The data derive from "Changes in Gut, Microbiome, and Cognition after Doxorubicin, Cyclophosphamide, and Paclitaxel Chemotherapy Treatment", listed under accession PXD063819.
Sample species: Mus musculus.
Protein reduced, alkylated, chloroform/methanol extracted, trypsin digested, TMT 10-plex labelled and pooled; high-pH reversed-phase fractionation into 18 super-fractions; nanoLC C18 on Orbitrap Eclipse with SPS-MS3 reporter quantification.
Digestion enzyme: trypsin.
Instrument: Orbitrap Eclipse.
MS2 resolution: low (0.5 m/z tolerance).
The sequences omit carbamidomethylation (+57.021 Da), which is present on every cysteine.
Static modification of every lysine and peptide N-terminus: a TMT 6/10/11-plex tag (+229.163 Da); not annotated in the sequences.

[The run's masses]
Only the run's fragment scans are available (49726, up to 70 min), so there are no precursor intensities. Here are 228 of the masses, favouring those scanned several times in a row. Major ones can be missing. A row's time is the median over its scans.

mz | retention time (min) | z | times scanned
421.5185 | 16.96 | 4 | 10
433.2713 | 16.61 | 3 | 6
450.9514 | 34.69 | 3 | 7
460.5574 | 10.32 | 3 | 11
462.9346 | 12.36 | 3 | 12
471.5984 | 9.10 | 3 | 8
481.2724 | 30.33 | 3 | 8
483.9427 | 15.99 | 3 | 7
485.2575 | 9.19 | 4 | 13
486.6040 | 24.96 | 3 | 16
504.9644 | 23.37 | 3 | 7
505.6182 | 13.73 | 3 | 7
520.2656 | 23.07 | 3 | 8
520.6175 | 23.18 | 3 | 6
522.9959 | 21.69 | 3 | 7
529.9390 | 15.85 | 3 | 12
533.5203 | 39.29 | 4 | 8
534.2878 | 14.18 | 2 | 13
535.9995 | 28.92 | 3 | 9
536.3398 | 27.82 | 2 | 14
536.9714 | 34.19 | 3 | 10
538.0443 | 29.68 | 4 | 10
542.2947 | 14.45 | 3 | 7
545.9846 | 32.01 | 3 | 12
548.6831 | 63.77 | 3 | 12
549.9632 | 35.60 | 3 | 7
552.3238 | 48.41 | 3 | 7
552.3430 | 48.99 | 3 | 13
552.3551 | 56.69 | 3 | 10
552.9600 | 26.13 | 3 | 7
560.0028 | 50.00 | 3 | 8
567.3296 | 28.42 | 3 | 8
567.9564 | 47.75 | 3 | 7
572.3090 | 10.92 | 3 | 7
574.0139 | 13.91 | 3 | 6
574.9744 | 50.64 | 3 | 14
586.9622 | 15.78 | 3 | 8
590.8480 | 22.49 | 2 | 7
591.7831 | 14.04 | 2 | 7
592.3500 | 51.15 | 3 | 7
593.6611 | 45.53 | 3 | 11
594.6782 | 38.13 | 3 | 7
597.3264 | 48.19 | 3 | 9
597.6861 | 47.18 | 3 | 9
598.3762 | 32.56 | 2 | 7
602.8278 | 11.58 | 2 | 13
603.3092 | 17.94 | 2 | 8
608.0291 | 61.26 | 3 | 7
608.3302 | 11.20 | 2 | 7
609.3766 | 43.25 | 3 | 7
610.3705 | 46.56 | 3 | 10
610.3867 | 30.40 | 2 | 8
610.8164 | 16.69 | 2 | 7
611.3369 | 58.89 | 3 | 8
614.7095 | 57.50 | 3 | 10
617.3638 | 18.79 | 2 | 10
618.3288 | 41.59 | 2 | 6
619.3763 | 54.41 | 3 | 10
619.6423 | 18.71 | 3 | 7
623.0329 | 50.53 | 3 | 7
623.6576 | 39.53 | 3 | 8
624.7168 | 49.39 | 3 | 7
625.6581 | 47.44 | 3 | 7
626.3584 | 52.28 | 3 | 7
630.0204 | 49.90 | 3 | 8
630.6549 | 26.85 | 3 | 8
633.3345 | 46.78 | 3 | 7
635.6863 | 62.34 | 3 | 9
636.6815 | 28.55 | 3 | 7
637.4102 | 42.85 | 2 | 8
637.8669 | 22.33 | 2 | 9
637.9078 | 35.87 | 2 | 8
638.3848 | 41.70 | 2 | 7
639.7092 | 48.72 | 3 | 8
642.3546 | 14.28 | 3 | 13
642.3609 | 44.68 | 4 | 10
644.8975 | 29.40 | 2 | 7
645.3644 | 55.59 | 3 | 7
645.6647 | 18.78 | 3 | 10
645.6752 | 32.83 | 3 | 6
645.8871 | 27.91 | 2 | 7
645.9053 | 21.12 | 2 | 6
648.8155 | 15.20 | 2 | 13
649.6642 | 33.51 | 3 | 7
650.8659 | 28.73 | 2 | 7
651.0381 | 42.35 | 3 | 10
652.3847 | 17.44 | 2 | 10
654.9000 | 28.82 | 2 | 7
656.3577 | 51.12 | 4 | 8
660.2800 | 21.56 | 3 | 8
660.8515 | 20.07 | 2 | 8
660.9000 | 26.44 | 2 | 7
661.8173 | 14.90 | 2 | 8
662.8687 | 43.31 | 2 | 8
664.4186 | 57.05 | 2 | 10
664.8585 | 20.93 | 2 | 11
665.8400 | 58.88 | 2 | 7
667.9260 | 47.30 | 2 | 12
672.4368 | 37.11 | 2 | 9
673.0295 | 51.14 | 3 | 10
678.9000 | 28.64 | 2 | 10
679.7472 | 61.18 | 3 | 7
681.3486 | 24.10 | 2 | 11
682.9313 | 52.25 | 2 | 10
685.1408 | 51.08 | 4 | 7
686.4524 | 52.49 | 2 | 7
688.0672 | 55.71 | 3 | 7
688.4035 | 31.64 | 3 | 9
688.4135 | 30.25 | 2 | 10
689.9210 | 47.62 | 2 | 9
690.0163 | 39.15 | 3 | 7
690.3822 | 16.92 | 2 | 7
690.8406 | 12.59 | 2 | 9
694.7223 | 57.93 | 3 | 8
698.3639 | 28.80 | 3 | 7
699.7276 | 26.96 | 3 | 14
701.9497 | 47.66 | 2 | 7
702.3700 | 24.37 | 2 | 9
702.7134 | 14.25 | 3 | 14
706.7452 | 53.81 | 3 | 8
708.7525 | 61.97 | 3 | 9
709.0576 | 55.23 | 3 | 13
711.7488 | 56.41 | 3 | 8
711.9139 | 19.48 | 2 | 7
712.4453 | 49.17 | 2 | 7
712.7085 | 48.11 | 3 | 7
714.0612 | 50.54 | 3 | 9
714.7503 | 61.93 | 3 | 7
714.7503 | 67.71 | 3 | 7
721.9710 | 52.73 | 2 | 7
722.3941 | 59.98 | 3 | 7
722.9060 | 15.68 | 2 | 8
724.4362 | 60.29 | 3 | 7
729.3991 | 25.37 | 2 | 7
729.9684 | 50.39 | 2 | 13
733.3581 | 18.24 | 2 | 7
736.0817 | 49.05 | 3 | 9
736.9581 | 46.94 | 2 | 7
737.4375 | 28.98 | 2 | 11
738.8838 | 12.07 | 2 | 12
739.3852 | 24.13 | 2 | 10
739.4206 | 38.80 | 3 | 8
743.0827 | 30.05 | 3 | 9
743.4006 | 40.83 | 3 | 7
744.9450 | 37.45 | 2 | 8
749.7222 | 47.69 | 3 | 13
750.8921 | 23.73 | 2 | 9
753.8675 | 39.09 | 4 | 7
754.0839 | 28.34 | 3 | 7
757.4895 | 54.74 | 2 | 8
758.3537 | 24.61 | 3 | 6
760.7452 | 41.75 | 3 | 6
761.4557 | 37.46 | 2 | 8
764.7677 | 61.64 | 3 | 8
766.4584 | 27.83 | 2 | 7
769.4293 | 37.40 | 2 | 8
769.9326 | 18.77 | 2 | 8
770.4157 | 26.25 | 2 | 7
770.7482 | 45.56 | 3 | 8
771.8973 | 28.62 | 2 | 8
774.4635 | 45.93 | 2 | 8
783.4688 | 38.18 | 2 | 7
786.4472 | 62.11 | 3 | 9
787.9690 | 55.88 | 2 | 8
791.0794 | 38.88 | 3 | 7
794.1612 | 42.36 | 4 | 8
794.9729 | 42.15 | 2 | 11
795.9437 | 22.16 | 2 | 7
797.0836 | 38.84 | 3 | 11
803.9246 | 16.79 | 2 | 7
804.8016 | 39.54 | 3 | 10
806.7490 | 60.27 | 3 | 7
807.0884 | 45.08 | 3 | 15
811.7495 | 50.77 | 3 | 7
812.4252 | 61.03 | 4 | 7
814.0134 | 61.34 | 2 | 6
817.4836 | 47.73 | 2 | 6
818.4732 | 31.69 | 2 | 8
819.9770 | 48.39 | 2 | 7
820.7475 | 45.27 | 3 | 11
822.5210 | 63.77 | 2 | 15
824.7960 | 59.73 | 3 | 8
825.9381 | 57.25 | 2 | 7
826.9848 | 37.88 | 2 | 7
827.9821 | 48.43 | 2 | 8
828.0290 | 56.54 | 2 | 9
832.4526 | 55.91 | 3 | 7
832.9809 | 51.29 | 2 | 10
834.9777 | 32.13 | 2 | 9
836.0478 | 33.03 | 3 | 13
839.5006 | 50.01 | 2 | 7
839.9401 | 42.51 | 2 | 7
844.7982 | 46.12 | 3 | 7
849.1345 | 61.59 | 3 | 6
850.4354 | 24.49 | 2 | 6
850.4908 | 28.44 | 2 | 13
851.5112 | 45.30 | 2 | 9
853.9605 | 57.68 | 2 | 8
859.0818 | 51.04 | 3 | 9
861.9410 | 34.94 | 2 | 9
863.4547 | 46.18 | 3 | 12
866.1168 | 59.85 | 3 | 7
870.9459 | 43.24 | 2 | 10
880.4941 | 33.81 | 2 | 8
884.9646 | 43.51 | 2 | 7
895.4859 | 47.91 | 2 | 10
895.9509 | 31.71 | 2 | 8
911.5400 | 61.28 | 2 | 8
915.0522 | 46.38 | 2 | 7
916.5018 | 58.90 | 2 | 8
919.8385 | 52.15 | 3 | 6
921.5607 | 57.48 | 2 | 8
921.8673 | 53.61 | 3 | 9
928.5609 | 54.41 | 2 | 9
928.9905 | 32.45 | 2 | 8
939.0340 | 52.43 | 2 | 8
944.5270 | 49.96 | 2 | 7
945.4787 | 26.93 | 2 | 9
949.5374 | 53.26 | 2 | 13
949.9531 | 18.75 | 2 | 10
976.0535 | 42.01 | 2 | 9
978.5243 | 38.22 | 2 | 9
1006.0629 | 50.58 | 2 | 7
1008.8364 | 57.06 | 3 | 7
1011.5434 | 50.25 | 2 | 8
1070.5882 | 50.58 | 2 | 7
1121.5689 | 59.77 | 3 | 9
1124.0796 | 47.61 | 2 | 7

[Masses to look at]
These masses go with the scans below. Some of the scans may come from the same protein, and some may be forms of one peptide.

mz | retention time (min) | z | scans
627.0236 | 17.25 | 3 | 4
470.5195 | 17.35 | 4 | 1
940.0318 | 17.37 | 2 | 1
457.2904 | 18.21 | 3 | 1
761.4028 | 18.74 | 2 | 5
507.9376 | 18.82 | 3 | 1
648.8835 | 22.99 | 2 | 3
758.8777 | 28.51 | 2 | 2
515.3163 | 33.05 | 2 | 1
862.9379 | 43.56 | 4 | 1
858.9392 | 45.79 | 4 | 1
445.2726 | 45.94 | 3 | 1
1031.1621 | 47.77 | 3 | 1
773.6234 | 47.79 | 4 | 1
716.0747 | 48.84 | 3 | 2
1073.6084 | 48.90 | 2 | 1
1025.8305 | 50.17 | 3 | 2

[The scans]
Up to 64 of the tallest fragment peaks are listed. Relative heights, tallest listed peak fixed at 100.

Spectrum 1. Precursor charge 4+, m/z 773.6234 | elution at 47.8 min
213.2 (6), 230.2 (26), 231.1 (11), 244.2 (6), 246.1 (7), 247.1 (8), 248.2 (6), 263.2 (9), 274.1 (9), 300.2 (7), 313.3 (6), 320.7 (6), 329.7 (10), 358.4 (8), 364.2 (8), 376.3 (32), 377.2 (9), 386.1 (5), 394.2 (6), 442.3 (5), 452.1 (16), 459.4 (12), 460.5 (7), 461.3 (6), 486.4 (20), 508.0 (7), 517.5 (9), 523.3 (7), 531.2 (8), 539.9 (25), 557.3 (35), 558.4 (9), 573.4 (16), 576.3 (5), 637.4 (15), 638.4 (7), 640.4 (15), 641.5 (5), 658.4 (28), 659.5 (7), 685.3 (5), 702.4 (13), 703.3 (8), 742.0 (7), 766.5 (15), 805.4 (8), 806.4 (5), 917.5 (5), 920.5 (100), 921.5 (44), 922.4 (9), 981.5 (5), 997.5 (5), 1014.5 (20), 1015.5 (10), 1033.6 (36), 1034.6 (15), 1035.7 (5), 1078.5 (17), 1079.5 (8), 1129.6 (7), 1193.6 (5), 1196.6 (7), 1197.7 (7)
Fragment assignments: 376.3 = y1, 523.3 = y2, 637.4 = y3, 766.5 = y4, 981.5 = y6, 1078.5 = y7, 539.9 = y7^2+, 1193.6 = y8, 486.4 = b3, 557.3 = b4, 658.4 = b5, 329.7 = b5^2+, 805.4 = b6, 920.5 = b7, 1033.6 = b8, 1196.6 = b9, 358.4 = b2 or y1-18, 377.2 = y1 M+1, 558.4 = b4 M+1, 638.4 = y3 M+1, 659.5 = b5 M+1, 806.4 = b6 M+1, 921.5 = b7 M+1, 1034.6 = b8 M+1, 1079.5 = y7 M+1
First choice: GAQATFDIYTESWAQDPSQENM[Oxidation]K 0.99
Source protein: Bile salt-activated lipase (Cel, Q64285)

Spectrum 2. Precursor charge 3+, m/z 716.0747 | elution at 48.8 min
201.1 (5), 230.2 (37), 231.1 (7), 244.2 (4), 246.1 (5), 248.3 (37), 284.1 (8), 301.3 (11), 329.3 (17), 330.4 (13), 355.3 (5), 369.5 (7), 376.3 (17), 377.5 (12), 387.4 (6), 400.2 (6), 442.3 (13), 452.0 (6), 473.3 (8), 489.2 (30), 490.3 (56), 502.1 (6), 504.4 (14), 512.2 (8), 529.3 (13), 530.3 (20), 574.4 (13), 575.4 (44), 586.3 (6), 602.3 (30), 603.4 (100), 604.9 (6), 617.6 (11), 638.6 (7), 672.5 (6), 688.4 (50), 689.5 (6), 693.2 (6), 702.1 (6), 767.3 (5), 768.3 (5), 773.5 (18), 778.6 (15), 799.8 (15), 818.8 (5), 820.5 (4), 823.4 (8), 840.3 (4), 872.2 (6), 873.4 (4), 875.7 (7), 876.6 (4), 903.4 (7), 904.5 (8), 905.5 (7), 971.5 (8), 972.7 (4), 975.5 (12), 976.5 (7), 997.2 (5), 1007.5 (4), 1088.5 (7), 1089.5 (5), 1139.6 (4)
Fragment assignments: 376.3 = y1, 504.4 = y2, 617.6 = y3, 688.4 = y4, 971.5 = y6, 530.3 = y7^2+, 823.4 = y13^2+, 301.3 = b1, 773.5 = b6, 904.5 = b7, 975.5 = b8, 689.5 = y4 M+1, 972.7 = y6 M+1, 976.5 = b8 M+1
First choice: AISQSGMALSPWAIQK 0.99
Source protein: Bile salt-activated lipase (Cel, Q64285)

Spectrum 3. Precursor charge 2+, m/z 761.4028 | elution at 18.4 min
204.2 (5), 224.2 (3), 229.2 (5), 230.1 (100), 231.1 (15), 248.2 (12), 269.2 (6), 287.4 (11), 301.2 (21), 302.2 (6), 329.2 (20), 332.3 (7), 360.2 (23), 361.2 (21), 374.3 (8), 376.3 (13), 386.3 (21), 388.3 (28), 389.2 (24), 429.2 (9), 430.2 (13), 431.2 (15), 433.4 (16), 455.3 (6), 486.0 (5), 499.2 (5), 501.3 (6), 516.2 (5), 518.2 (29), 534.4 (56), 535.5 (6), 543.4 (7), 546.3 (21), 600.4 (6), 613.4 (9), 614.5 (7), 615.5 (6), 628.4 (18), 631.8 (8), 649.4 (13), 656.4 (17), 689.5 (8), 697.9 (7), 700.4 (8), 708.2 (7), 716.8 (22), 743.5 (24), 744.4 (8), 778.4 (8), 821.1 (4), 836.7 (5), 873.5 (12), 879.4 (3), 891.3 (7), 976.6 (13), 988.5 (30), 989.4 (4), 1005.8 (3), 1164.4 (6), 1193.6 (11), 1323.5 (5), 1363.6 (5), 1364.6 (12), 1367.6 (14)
Fragment assignments: 376.3 = y1, 433.4 = y2, 534.4 = y3, 649.4 = y4, 778.4 = y5, 879.4 = y6, 976.6 = y7, 1193.6 = y9, 329.2 = b1, 386.3 = b2, 546.3 = b3, 873.5 = b6, 988.5 = b7, 301.2 = a1, 518.2 = a3, 535.5 = y3 M+1, 989.4 = b7 M+1
First choice: VGCPTEDTGK 0.99
Source protein: Bile salt-activated lipase (Cel, Q64285)

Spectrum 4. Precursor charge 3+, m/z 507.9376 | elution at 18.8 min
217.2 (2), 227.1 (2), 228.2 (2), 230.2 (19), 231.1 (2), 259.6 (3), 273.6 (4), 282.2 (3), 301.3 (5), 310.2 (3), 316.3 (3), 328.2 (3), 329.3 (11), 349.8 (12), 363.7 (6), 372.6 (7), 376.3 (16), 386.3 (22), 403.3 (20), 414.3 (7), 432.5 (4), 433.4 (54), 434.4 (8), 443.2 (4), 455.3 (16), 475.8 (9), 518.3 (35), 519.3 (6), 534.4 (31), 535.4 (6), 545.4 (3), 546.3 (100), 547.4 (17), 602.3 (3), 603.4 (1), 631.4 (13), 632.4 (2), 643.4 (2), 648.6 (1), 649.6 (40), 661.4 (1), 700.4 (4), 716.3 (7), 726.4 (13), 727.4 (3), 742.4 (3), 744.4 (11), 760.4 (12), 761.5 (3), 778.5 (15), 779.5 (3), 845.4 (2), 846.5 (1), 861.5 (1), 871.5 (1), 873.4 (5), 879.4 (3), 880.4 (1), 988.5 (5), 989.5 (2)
The same neutral mass as scan 3, in a different charge state and at about the same time. Recurring here: that scan's b6, b7, y1, y2, y3, y4, y5 and y6.
Fragment assignments: 376.3 = y1, 433.4 = y2, 217.2 = y2^2+, 534.4 = y3, 649.6 = y4, 778.5 = y5, 879.4 = y6, 329.3 = b1, 386.3 = b2, 546.3 = b3, 643.4 = b4, 744.4 = b5, 873.4 = b6, 988.5 = b7, 545.4 = b8^2+, 631.4 = y4-18, 726.4 = b5-18, 363.7 = b5-18^2+, 301.3 = a1, 518.3 = a3, 434.4 = y2 M+1, 535.4 = y3 M+1, 547.4 = b3 M+1, 727.4 = b5-18 M+1, 779.5 = y5 M+1, 880.4 = y6 M+1, 989.5 = b7 M+1
First choice: VGCPTEDTGK 0.99
Source protein: Bile salt-activated lipase (Cel, Q64285)

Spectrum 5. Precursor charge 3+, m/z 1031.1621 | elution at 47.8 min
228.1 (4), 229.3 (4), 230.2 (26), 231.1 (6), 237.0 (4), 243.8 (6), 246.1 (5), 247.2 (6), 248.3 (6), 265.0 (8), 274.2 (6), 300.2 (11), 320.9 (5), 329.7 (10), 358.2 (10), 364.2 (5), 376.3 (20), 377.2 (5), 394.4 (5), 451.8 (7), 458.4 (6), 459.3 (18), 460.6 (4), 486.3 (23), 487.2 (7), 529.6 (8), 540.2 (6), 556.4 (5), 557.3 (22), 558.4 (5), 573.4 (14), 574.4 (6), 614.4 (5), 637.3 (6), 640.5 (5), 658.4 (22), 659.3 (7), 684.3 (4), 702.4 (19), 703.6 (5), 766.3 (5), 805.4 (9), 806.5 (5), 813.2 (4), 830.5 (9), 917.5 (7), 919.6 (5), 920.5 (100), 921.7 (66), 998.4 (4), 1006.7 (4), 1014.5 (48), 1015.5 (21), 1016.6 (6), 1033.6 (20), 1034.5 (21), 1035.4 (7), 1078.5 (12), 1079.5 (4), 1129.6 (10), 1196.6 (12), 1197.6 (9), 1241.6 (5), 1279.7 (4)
The same neutral mass as scan 1, at another charge and at about the same time. Shared peaks include scan 1's b6, b7, b8, b9, y1, y3, y4 and y7.
Fragment assignments: 376.3 = y1, 637.3 = y3, 766.3 = y4, 1078.5 = y7, 358.2 = b2, 486.3 = b3, 557.3 = b4, 658.4 = b5, 329.7 = b5^2+, 805.4 = b6, 920.5 = b7, 1033.6 = b8, 1196.6 = b9, 640.5 = b5-18, 1279.7 = b10-18, 998.4 = b16-18^2+, 458.4 = a3, 377.2 = y1 M+1, 487.2 = b3 M+1, 558.4 = b4 M+1, 659.3 = b5 M+1, 806.5 = b6 M+1, 1079.5 = y7 M+1, 1197.6 = b9 M+1
First choice: GAQATFDIYTESWAQDPSQENM[Oxidation]K 0.99
Source protein: Bile salt-activated lipase (Cel, Q64285)

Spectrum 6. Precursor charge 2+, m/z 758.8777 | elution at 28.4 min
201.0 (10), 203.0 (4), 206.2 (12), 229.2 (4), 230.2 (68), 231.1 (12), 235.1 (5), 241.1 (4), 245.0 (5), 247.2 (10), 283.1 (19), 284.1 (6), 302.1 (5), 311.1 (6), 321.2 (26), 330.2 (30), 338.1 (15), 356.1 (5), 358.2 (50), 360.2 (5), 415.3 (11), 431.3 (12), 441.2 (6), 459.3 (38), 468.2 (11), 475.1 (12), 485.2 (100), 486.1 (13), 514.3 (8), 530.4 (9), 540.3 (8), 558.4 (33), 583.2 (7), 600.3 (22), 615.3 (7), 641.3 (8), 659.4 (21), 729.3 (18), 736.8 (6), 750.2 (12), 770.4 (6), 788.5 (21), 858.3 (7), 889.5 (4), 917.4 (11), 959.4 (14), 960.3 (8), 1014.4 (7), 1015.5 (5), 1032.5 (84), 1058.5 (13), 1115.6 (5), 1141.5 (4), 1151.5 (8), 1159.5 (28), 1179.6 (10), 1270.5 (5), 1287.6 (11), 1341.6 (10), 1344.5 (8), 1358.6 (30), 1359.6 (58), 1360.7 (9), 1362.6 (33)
Fragment assignments: 338.1 = y2, 485.2 = y3, 600.3 = y4, 729.3 = y5, 858.3 = y6, 959.4 = y7, 1058.5 = y8, 1159.5 = y9, 358.2 = b1, 459.3 = b2, 558.4 = b3, 659.4 = b4, 788.5 = b5, 917.4 = b6, 1032.5 = b7, 1179.6 = b8, 321.2 = y2-17, 468.2 = y3-17, 583.2 = y4-17, 356.1 = y5-18^2+, 1141.5 = y9-18, 441.2 = b2-18, 540.3 = b3-18, 641.3 = b4-18, 770.4 = b5-18, 1014.4 = b7-18, 330.2 = a1, 431.3 = a2, 530.4 = a3, 889.5 = a6, 1151.5 = a8, 750.2 = precursor-18^2+, 486.1 = y3 M+1, 960.3 = y7 M+1
First choice: QTVTEEDFYR 0.99
Source protein: Bile salt-activated lipase (Cel, Q64285)

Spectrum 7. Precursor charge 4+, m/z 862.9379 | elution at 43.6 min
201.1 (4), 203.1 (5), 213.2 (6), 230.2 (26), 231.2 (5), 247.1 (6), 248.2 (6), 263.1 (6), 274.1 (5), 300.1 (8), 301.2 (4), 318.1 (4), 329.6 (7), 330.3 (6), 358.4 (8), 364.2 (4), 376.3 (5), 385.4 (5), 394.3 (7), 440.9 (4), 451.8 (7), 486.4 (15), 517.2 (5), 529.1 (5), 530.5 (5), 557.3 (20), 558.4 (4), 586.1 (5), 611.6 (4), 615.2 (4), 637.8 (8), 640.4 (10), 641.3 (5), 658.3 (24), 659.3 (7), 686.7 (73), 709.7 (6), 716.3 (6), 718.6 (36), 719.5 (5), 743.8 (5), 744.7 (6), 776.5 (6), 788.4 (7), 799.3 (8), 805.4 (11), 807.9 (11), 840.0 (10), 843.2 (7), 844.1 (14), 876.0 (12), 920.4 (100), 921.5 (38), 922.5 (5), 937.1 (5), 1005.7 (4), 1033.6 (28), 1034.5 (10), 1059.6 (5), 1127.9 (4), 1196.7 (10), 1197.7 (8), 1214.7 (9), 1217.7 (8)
Compared with scan 1, this peptide measures about 357.26 Da heavier. Shared peaks include scan 1's b3, b4, b5, b6, b7, b8, b9 and y1.
Fragment assignments: 376.3 = y1, 840.0 = y10^2+, 844.1 = y17^3+, 486.4 = b3, 557.3 = b4, 658.3 = b5, 805.4 = b6, 920.4 = b7, 1033.6 = b8, 1196.7 = b9, 330.3 = a2, 558.4 = b4 M+1, 659.3 = b5 M+1, 921.5 = b7 M+1, 1034.5 = b8 M+1, 1197.7 = b9 M+1
First choice: GAQATFDIYTESWAQDPSQENM[Oxidation]KK 0.99
Source protein: Bile salt-activated lipase (Cel, Q64285)

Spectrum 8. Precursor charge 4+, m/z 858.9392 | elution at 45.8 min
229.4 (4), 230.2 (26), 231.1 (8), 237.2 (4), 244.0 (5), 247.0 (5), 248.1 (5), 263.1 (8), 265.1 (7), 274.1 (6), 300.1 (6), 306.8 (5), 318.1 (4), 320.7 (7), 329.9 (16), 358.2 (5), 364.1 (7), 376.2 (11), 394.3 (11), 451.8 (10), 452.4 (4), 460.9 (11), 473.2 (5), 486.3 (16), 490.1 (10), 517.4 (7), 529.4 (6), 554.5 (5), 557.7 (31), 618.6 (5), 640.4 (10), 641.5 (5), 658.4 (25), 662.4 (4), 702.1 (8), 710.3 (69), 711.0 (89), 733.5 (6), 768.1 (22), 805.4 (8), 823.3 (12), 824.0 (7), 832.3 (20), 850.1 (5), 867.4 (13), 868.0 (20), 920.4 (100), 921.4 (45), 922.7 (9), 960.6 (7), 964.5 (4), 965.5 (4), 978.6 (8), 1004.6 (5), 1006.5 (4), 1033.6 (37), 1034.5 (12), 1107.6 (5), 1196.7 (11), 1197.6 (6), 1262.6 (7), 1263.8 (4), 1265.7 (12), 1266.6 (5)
Relative to scan 7, this peptide measures about 15.99 Da lighter. Recurring here: scan 7's b3, b5, b6, b7, b8, b9 and y1. Moved by the same mass, divided by the ion's charge: that scan's y10^2+ to 832.3.
Fragment assignments: 376.2 = y1, 733.5 = y2, 978.6 = y4, 490.1 = y4^2+, 1107.6 = y5, 554.5 = y5^2+, 710.3 = y8^2+, 768.1 = y9^2+, 832.3 = y10^2+, 867.4 = y11^2+, 486.3 = b3, 658.4 = b5, 329.9 = b5^2+, 805.4 = b6, 920.4 = b7, 460.9 = b7^2+, 1033.6 = b8, 1196.7 = b9, 529.4 = a4, 921.4 = b7 M+1, 1034.5 = b8 M+1, 1197.6 = b9 M+1
First choice: GAQATFDIYTESWAQDPSQENMKK 0.99
Source protein: Bile salt-activated lipase (Cel, Q64285)

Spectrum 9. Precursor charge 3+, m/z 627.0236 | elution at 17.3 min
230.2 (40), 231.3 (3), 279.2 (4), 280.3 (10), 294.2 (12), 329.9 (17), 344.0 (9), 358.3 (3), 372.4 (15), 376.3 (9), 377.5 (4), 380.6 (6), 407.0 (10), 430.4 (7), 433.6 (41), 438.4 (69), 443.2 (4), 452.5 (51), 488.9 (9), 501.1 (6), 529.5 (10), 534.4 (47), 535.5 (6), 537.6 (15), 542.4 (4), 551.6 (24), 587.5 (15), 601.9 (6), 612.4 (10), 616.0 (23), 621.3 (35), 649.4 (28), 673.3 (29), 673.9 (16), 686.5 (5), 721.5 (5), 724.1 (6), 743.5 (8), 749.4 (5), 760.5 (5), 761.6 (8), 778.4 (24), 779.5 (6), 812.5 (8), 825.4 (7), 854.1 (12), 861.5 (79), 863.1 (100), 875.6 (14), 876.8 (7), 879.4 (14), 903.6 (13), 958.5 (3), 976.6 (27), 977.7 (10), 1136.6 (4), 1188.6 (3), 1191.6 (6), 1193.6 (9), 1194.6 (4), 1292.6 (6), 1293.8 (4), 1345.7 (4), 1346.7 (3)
Compared with scan 3, the neutral mass is about 357.26 Da heavier. Shared peaks include that scan's y1, y2, y3, y4, y5, y6, y7 and y9. Moved by the same mass: scan 3's b1 to 686.5 (b2 here), b2 to 743.5 (b3 here), b3 to 903.6 (b4 here), b7 to 1345.7 (b8 here).
Fragment assignments: 376.3 = y1, 433.6 = y2, 534.4 = y3, 649.4 = y4, 778.4 = y5, 879.4 = y6, 976.6 = y7, 488.9 = y7^2+, 1136.6 = y8, 1193.6 = y9, 1292.6 = y10, 587.5 = b1, 294.2 = b1^2+, 686.5 = b2, 344.0 = b2^2+, 743.5 = b3, 372.4 = b3^2+, 903.6 = b4, 452.5 = b4^2+, 501.1 = b5^2+, 551.6 = b6^2+, 616.0 = b7^2+, 1345.7 = b8, 673.3 = b8^2+, 724.1 = b9^2+, 358.3 = y1-18, 760.5 = y5-18, 958.5 = y7-18, 542.4 = b6-18^2+, 875.6 = a4, 621.3 = precursor-18^3+, 535.5 = y3 M+1, 779.5 = y5 M+1, 977.7 = y7 M+1, 1194.6 = y9 M+1, 1293.8 = y10 M+1, 1346.7 = b8 M+1
First choice: KVGCPTEDTGK 0.99
Source protein: Bile salt-activated lipase (Cel, Q64285)

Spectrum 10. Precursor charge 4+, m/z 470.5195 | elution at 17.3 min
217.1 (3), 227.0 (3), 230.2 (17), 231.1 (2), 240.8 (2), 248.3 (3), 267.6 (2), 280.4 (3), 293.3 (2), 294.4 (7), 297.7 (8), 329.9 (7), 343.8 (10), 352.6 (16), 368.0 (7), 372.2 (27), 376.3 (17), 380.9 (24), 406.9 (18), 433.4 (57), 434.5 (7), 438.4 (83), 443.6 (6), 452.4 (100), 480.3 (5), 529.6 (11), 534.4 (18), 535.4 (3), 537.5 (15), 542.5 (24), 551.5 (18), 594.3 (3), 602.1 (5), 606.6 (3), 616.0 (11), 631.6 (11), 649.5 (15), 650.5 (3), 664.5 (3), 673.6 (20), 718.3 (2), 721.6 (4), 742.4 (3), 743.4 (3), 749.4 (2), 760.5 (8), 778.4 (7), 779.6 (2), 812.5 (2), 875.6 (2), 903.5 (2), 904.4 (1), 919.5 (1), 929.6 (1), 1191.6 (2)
The same neutral mass as scan 9, in a different charge state and at about the same time. The peaks in common include scan 9's b6^2+, b7^2+, b8^2+, y1, y2, y3, y4 and y5.
Fragment assignments: 376.3 = y1, 433.4 = y2, 217.1 = y2^2+, 534.4 = y3, 649.5 = y4, 778.4 = y5, 294.4 = b1^2+, 343.8 = b2^2+, 372.2 = b3^2+, 903.5 = b4, 452.4 = b4^2+, 551.5 = b6^2+, 616.0 = b7^2+, 673.6 = b8^2+, 760.5 = y5-18, 380.9 = y5-18^2+, 542.5 = b6-18^2+, 664.5 = b8-18^2+, 434.5 = y2 M+1, 535.4 = y3 M+1, 650.5 = y4 M+1, 779.6 = y5 M+1, 904.4 = b4 M+1
First choice: KVGCPTEDTGK 0.99
Source protein: Bile salt-activated lipase (Cel, Q64285)

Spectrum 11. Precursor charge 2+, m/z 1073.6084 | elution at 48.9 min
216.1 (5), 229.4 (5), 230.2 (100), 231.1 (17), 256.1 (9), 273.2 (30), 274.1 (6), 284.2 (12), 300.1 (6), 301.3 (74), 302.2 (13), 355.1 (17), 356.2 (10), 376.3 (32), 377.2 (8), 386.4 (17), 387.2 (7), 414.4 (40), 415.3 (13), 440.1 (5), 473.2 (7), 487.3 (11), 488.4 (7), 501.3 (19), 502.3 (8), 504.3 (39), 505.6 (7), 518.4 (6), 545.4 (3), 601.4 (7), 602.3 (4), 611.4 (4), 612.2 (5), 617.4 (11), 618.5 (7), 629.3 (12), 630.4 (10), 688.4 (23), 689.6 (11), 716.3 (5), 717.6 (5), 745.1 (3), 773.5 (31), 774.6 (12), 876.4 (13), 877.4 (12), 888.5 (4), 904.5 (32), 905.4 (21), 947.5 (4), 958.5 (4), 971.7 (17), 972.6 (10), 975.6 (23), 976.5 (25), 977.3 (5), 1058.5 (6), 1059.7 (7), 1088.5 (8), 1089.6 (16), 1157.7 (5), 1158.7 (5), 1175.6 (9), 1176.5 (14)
Same neutral mass as scan 2, at another charge and at about the same time. Recurring here: scan 2's b6, b7, b8, y1, y2, y3, y4 and y6.
Fragment assignments: 376.3 = y1, 504.3 = y2, 617.4 = y3, 688.4 = y4, 971.7 = y6, 1058.5 = y7, 301.3 = b1, 414.4 = b2, 501.3 = b3, 629.3 = b4, 773.5 = b6, 904.5 = b7, 975.6 = b8, 1088.5 = b9, 1175.6 = b10, 487.3 = y2-17, 611.4 = b4-18, 612.2 = b4-17, 958.5 = b8-17, 1157.7 = b10-18, 1158.7 = b10-17, 273.2 = a1, 386.4 = a2, 473.2 = a3, 601.4 = a4, 947.5 = a8, 377.2 = y1 M+1, 415.3 = b2 M+1, 502.3 = b3 M+1, 689.6 = y4 M+1, 774.6 = b6 M+1, 905.4 = b7 M+1, 972.6 = y6 M+1
First choice: AISQSGMALSPWAIQK 0.99
Source protein: Bile salt-activated lipase (Cel, Q64285)

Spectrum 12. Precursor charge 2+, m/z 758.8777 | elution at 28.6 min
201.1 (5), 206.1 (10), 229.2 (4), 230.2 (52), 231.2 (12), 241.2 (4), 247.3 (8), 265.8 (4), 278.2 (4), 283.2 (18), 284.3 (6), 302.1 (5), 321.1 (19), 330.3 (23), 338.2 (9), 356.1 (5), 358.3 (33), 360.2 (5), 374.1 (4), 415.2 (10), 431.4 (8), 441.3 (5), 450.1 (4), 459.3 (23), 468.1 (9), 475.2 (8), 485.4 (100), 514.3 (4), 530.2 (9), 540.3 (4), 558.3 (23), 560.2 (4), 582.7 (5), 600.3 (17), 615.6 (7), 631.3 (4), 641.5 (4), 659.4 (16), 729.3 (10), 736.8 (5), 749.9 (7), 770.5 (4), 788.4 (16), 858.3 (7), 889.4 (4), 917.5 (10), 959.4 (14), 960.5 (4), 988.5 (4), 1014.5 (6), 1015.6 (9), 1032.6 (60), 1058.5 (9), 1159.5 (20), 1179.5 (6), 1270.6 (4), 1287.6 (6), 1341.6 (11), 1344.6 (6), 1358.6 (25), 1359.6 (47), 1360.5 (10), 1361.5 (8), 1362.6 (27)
The same precursor as scan 6 and at about the same time. The peaks in common include that scan's y2, y3, y4, y5, y6, y7, y8 and y9.
Fragment assignments: 338.2 = y2, 485.4 = y3, 600.3 = y4, 729.3 = y5, 858.3 = y6, 959.4 = y7, 1058.5 = y8, 1159.5 = y9, 358.3 = b1, 459.3 = b2, 558.3 = b3, 659.4 = b4, 788.4 = b5, 917.5 = b6, 1032.6 = b7, 1179.5 = b8, 321.1 = y2-17, 441.3 = b2-18, 540.3 = b3-18, 641.5 = b4-18, 770.5 = b5-18, 1014.5 = b7-18, 1015.6 = b7-17, 330.3 = a1, 431.4 = a2, 631.3 = a4, 889.4 = a6, 749.9 = precursor-18^2+, 960.5 = y7 M+1
First choice: QTVTEEDFYR 0.99
Source protein: Bile salt-activated lipase (Cel, Q64285)

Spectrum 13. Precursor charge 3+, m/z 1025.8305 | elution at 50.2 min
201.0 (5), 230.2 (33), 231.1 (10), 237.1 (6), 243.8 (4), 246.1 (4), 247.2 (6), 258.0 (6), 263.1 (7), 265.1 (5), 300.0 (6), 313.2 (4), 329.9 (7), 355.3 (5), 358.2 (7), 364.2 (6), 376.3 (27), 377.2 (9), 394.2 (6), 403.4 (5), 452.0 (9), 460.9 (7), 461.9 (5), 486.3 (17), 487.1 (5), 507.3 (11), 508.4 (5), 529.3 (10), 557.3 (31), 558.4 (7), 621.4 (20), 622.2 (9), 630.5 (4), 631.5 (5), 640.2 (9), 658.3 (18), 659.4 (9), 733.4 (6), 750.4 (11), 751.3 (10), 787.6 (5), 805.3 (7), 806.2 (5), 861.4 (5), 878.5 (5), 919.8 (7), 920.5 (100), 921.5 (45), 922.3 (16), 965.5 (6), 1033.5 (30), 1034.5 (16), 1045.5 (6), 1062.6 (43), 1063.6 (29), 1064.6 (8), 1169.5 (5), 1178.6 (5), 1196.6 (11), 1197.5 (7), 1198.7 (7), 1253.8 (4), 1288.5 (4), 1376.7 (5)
Relative to scan 5, this peptide measures about 15.99 Da lighter. Recurring here: that scan's b3, b4, b5, b6, b7, b8, b9 and y1. Shifted by that mass: that scan's y3 to 621.4, y4 to 750.4, y7 to 1062.6.
Fragment assignments: 376.3 = y1, 507.3 = y2, 621.4 = y3, 750.4 = y4, 878.5 = y5, 965.5 = y6, 1062.6 = y7, 1376.7 = y10, 358.2 = b2, 486.3 = b3, 557.3 = b4, 658.3 = b5, 805.3 = b6, 920.5 = b7, 1033.5 = b8, 1196.6 = b9, 733.4 = y4-17, 861.4 = y5-17, 1045.5 = y7-17, 1178.6 = b9-18, 529.3 = a4, 377.2 = y1 M+1, 508.4 = y2 M+1, 558.4 = b4 M+1, 622.2 = y3 M+1, 659.4 = b5 M+1, 921.5 = b7 M+1, 1034.5 = b8 M+1, 1063.6 = y7 M+1, 1197.5 = b9 M+1
First choice: GAQATFDIYTESWAQDPSQENMK 0.99
Source protein: Bile salt-activated lipase (Cel, Q64285)

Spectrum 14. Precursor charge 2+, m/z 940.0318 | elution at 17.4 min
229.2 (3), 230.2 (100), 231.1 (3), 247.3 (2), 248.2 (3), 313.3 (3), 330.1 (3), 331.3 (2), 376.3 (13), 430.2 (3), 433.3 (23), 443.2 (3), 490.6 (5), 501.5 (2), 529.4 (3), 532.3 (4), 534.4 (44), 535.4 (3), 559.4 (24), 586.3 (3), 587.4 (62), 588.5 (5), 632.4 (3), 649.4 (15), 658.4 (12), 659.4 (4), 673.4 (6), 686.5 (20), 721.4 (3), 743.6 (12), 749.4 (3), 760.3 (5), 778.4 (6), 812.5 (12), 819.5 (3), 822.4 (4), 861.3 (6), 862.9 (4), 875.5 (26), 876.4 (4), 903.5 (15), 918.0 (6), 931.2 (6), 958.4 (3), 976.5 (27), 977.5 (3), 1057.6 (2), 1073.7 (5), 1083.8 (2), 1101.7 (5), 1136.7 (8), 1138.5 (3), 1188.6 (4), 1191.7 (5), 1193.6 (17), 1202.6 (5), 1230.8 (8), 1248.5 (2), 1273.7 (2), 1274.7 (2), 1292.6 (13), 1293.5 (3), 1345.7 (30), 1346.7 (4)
The same neutral mass as scan 9, at another charge and at about the same time. The peaks in common include scan 9's y2, y3, y4, y5, y7, y8, y9 and y10.
Fragment assignments: 376.3 = y1, 433.3 = y2, 534.4 = y3, 649.4 = y4, 778.4 = y5, 976.5 = y7, 1136.7 = y8, 1193.6 = y9, 1292.6 = y10, 587.4 = b1, 686.5 = b2, 743.6 = b3, 903.5 = b4, 1101.7 = b6, 1230.8 = b7, 1345.7 = b8, 632.4 = y4-17, 958.4 = y7-18, 1274.7 = y10-18, 1083.8 = b6-18, 559.4 = a1, 658.4 = a2, 875.5 = a4, 1073.7 = a6, 931.2 = precursor-18^2+, 535.4 = y3 M+1, 588.5 = b1 M+1, 977.5 = y7 M+1, 1293.5 = y10 M+1, 1346.7 = b8 M+1
First choice: KVGCPTEDTGK 0.99
Source protein: Bile salt-activated lipase (Cel, Q64285)

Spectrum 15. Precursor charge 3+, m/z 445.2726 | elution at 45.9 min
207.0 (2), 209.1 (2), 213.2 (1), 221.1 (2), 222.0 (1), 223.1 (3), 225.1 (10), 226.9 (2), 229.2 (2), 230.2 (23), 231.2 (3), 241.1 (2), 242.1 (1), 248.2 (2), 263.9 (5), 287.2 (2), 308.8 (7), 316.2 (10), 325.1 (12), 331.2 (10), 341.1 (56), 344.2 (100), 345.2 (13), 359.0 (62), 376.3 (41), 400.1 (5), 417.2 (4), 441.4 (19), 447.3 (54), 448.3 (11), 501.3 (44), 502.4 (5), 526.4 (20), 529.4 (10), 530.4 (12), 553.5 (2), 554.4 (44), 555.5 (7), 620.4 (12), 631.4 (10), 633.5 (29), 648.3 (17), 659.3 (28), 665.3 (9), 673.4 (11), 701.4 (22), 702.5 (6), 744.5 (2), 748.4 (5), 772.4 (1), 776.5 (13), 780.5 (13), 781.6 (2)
Fragment assignments: 376.3 = y1, 447.3 = y2, 633.5 = y3, 780.5 = y4, 344.2 = b1, 441.4 = b2, 554.4 = b3, 701.4 = b4, 316.2 = a1, 526.4 = a3, 448.3 = y2 M+1, 555.5 = b3 M+1, 702.5 = b4 M+1, 781.6 = y4 M+1
First choice: NPLFWAK 0.99
Source protein: Bile salt-activated lipase (Cel, Q64285)

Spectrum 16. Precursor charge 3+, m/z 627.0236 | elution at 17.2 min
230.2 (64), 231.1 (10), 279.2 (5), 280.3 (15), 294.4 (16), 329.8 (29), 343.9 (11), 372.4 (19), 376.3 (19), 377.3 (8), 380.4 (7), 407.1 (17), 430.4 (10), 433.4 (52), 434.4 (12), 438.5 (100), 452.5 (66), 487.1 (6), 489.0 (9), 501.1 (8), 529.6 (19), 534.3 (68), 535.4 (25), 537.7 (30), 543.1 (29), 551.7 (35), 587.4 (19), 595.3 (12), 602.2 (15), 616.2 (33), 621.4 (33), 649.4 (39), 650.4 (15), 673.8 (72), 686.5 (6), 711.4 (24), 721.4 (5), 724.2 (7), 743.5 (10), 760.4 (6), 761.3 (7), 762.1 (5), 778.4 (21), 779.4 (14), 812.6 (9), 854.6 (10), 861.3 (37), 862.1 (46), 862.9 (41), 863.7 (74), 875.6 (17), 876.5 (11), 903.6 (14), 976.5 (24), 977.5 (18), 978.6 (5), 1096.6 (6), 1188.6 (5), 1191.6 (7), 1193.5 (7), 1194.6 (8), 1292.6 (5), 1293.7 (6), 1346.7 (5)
The same precursor as scan 9 and at about the same time. Shared peaks include that scan's y2, y3, y4, y5, y7, y7^2+, y9 and y10.
Fragment assignments: 376.3 = y1, 433.4 = y2, 534.3 = y3, 649.4 = y4, 778.4 = y5, 976.5 = y7, 489.0 = y7^2+, 1193.5 = y9, 1292.6 = y10, 587.4 = b1, 294.4 = b1^2+, 686.5 = b2, 343.9 = b2^2+, 372.4 = b3^2+, 903.6 = b4, 452.5 = b4^2+, 501.1 = b5^2+, 551.7 = b6^2+, 616.2 = b7^2+, 673.8 = b8^2+, 724.2 = b9^2+, 760.4 = y5-18, 761.3 = y5-17, 875.6 = a4, 743.5 = b3 or b10-18^2+, 621.4 = precursor-18^3+, 434.4 = y2 M+1, 535.4 = y3 M+1, 650.4 = y4 M+1, 977.5 = y7 M+1
First choice: KVGCPTEDTGK 0.99
Source protein: Bile salt-activated lipase (Cel, Q64285)

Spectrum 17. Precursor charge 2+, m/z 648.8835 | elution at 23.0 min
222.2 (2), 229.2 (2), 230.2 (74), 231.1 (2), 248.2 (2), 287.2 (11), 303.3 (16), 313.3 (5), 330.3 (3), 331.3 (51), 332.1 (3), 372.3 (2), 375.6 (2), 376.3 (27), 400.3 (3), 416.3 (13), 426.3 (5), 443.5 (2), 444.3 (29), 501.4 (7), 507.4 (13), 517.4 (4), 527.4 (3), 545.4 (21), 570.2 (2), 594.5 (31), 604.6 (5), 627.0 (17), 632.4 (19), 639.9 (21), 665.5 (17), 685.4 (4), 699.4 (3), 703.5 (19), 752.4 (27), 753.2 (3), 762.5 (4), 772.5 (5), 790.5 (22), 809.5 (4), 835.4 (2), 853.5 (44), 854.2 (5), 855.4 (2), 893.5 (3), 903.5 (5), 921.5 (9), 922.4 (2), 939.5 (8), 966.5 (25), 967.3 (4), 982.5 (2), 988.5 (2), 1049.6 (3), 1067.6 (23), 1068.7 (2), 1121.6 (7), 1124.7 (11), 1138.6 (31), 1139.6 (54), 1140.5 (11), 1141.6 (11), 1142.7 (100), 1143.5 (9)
Fragment assignments: 376.3 = y1, 507.4 = y2, 594.5 = y3, 665.5 = y4, 752.4 = y5, 853.5 = y6, 966.5 = y7, 331.3 = b1, 444.3 = b2, 545.4 = b3, 632.4 = b4, 703.5 = b5, 790.5 = b6, 921.5 = b7, 426.3 = b2-18, 527.4 = b3-18, 685.4 = b5-18, 772.5 = b6-18, 903.5 = b7-18, 303.3 = a1, 416.3 = a2, 517.4 = a3, 762.5 = a6, 639.9 = precursor-18^2+, 922.4 = b7 M+1
First choice: TITSASMK 0.99
Source protein: Bile salt-activated lipase (Cel, Q64285)

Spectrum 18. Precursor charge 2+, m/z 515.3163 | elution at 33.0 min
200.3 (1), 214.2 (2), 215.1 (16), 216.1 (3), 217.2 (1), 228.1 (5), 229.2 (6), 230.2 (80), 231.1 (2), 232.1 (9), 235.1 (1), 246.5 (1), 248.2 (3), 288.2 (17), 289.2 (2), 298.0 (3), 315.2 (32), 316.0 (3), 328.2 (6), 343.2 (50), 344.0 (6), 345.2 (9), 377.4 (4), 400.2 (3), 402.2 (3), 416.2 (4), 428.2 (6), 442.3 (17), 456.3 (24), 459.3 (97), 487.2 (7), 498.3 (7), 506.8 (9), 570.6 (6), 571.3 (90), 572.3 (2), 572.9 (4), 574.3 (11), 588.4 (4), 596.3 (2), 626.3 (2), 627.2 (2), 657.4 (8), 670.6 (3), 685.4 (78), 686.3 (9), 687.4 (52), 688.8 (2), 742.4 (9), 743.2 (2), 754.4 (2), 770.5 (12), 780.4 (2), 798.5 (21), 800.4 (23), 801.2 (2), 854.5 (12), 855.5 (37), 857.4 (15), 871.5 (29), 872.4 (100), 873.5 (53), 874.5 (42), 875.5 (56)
Fragment assignments: 232.1 = y2, 345.2 = y3, 459.3 = y4, 230.2 = y4^2+, 574.3 = y5, 687.4 = y6, 343.2 = b1, 456.3 = b2, 571.3 = b3, 685.4 = b4, 798.5 = b5, 855.5 = b6, 215.1 = y2-17, 328.2 = y3-17, 442.3 = y4-17, 780.4 = b5-18, 315.2 = a1, 428.2 = a2, 657.4 = a4, 770.5 = a5, 572.3 = b3 M+1, 686.3 = b4 M+1
First choice: ILDNLGR 0.99
Source protein: Phospholipid scramblase 1 (Plscr1, Q9JJ00)

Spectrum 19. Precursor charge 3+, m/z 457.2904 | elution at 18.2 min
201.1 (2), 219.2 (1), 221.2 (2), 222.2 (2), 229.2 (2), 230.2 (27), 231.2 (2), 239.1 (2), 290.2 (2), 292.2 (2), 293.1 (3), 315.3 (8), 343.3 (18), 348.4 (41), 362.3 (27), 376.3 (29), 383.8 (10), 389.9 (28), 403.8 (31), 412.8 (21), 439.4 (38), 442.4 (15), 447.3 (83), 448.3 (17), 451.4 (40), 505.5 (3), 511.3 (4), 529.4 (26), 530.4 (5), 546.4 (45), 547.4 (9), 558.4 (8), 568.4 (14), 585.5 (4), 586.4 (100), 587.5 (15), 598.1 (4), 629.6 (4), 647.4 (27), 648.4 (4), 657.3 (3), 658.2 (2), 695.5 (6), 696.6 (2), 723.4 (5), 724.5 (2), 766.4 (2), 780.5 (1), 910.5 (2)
Fragment assignments: 376.3 = y1, 447.3 = y2, 546.4 = y3, 647.4 = y4, 343.3 = b1, 442.4 = b2, 529.4 = b3, 586.4 = b4, 723.4 = b5, 362.3 = b5^2+, 383.8 = y5-18^2+, 505.5 = y8-18^2+, 511.3 = b3-18, 568.4 = b4-18, 403.8 = b6-18^2+, 451.4 = precursor-18^3+, 448.3 = y2 M+1, 530.4 = b3 M+1, 547.4 = y3 M+1, 587.5 = b4 M+1, 648.4 = y4 M+1, 724.5 = b5 M+1
First choice: LVSGHTVAK 0.99
Source protein: Bile salt-activated lipase (Cel, Q64285)

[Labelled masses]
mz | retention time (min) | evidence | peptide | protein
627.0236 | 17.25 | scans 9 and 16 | KVGCPTEDTGK | Cel
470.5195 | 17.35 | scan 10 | KVGCPTEDTGK | Cel
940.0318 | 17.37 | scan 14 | KVGCPTEDTGK | Cel
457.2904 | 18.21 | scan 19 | LVSGHTVAK | Cel
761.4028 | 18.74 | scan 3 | VGCPTEDTGK | Cel
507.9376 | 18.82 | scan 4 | VGCPTEDTGK | Cel
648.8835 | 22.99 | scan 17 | TITSASMK | Cel
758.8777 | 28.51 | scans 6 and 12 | QTVTEEDFYR | Cel
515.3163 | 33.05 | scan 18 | ILDNLGR | Plscr1
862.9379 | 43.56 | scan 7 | GAQATFDIYTESWAQDPSQENM[Oxidation]KK | Cel
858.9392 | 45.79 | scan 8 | GAQATFDIYTESWAQDPSQENMKK | Cel
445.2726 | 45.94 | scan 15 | NPLFWAK | Cel
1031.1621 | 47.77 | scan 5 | GAQATFDIYTESWAQDPSQENM[Oxidation]K | Cel
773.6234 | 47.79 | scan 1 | GAQATFDIYTESWAQDPSQENM[Oxidation]K | Cel
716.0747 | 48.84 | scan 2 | AISQSGMALSPWAIQK | Cel
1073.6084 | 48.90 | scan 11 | AISQSGMALSPWAIQK | Cel
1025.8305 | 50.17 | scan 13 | GAQATFDIYTESWAQDPSQENMK | Cel

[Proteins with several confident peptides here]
- Scans 1, 2, 3, 4, 5, 6, 7, 8, 9, 10, 11, 12, 13, 14, 15, 16, 17 and 19: 9 peptides of Bile salt-activated lipase (Cel, Q64285). These scans cover residues 236-258, 263-273, 357-375, 379-402 and 524-531 of its 599 residues.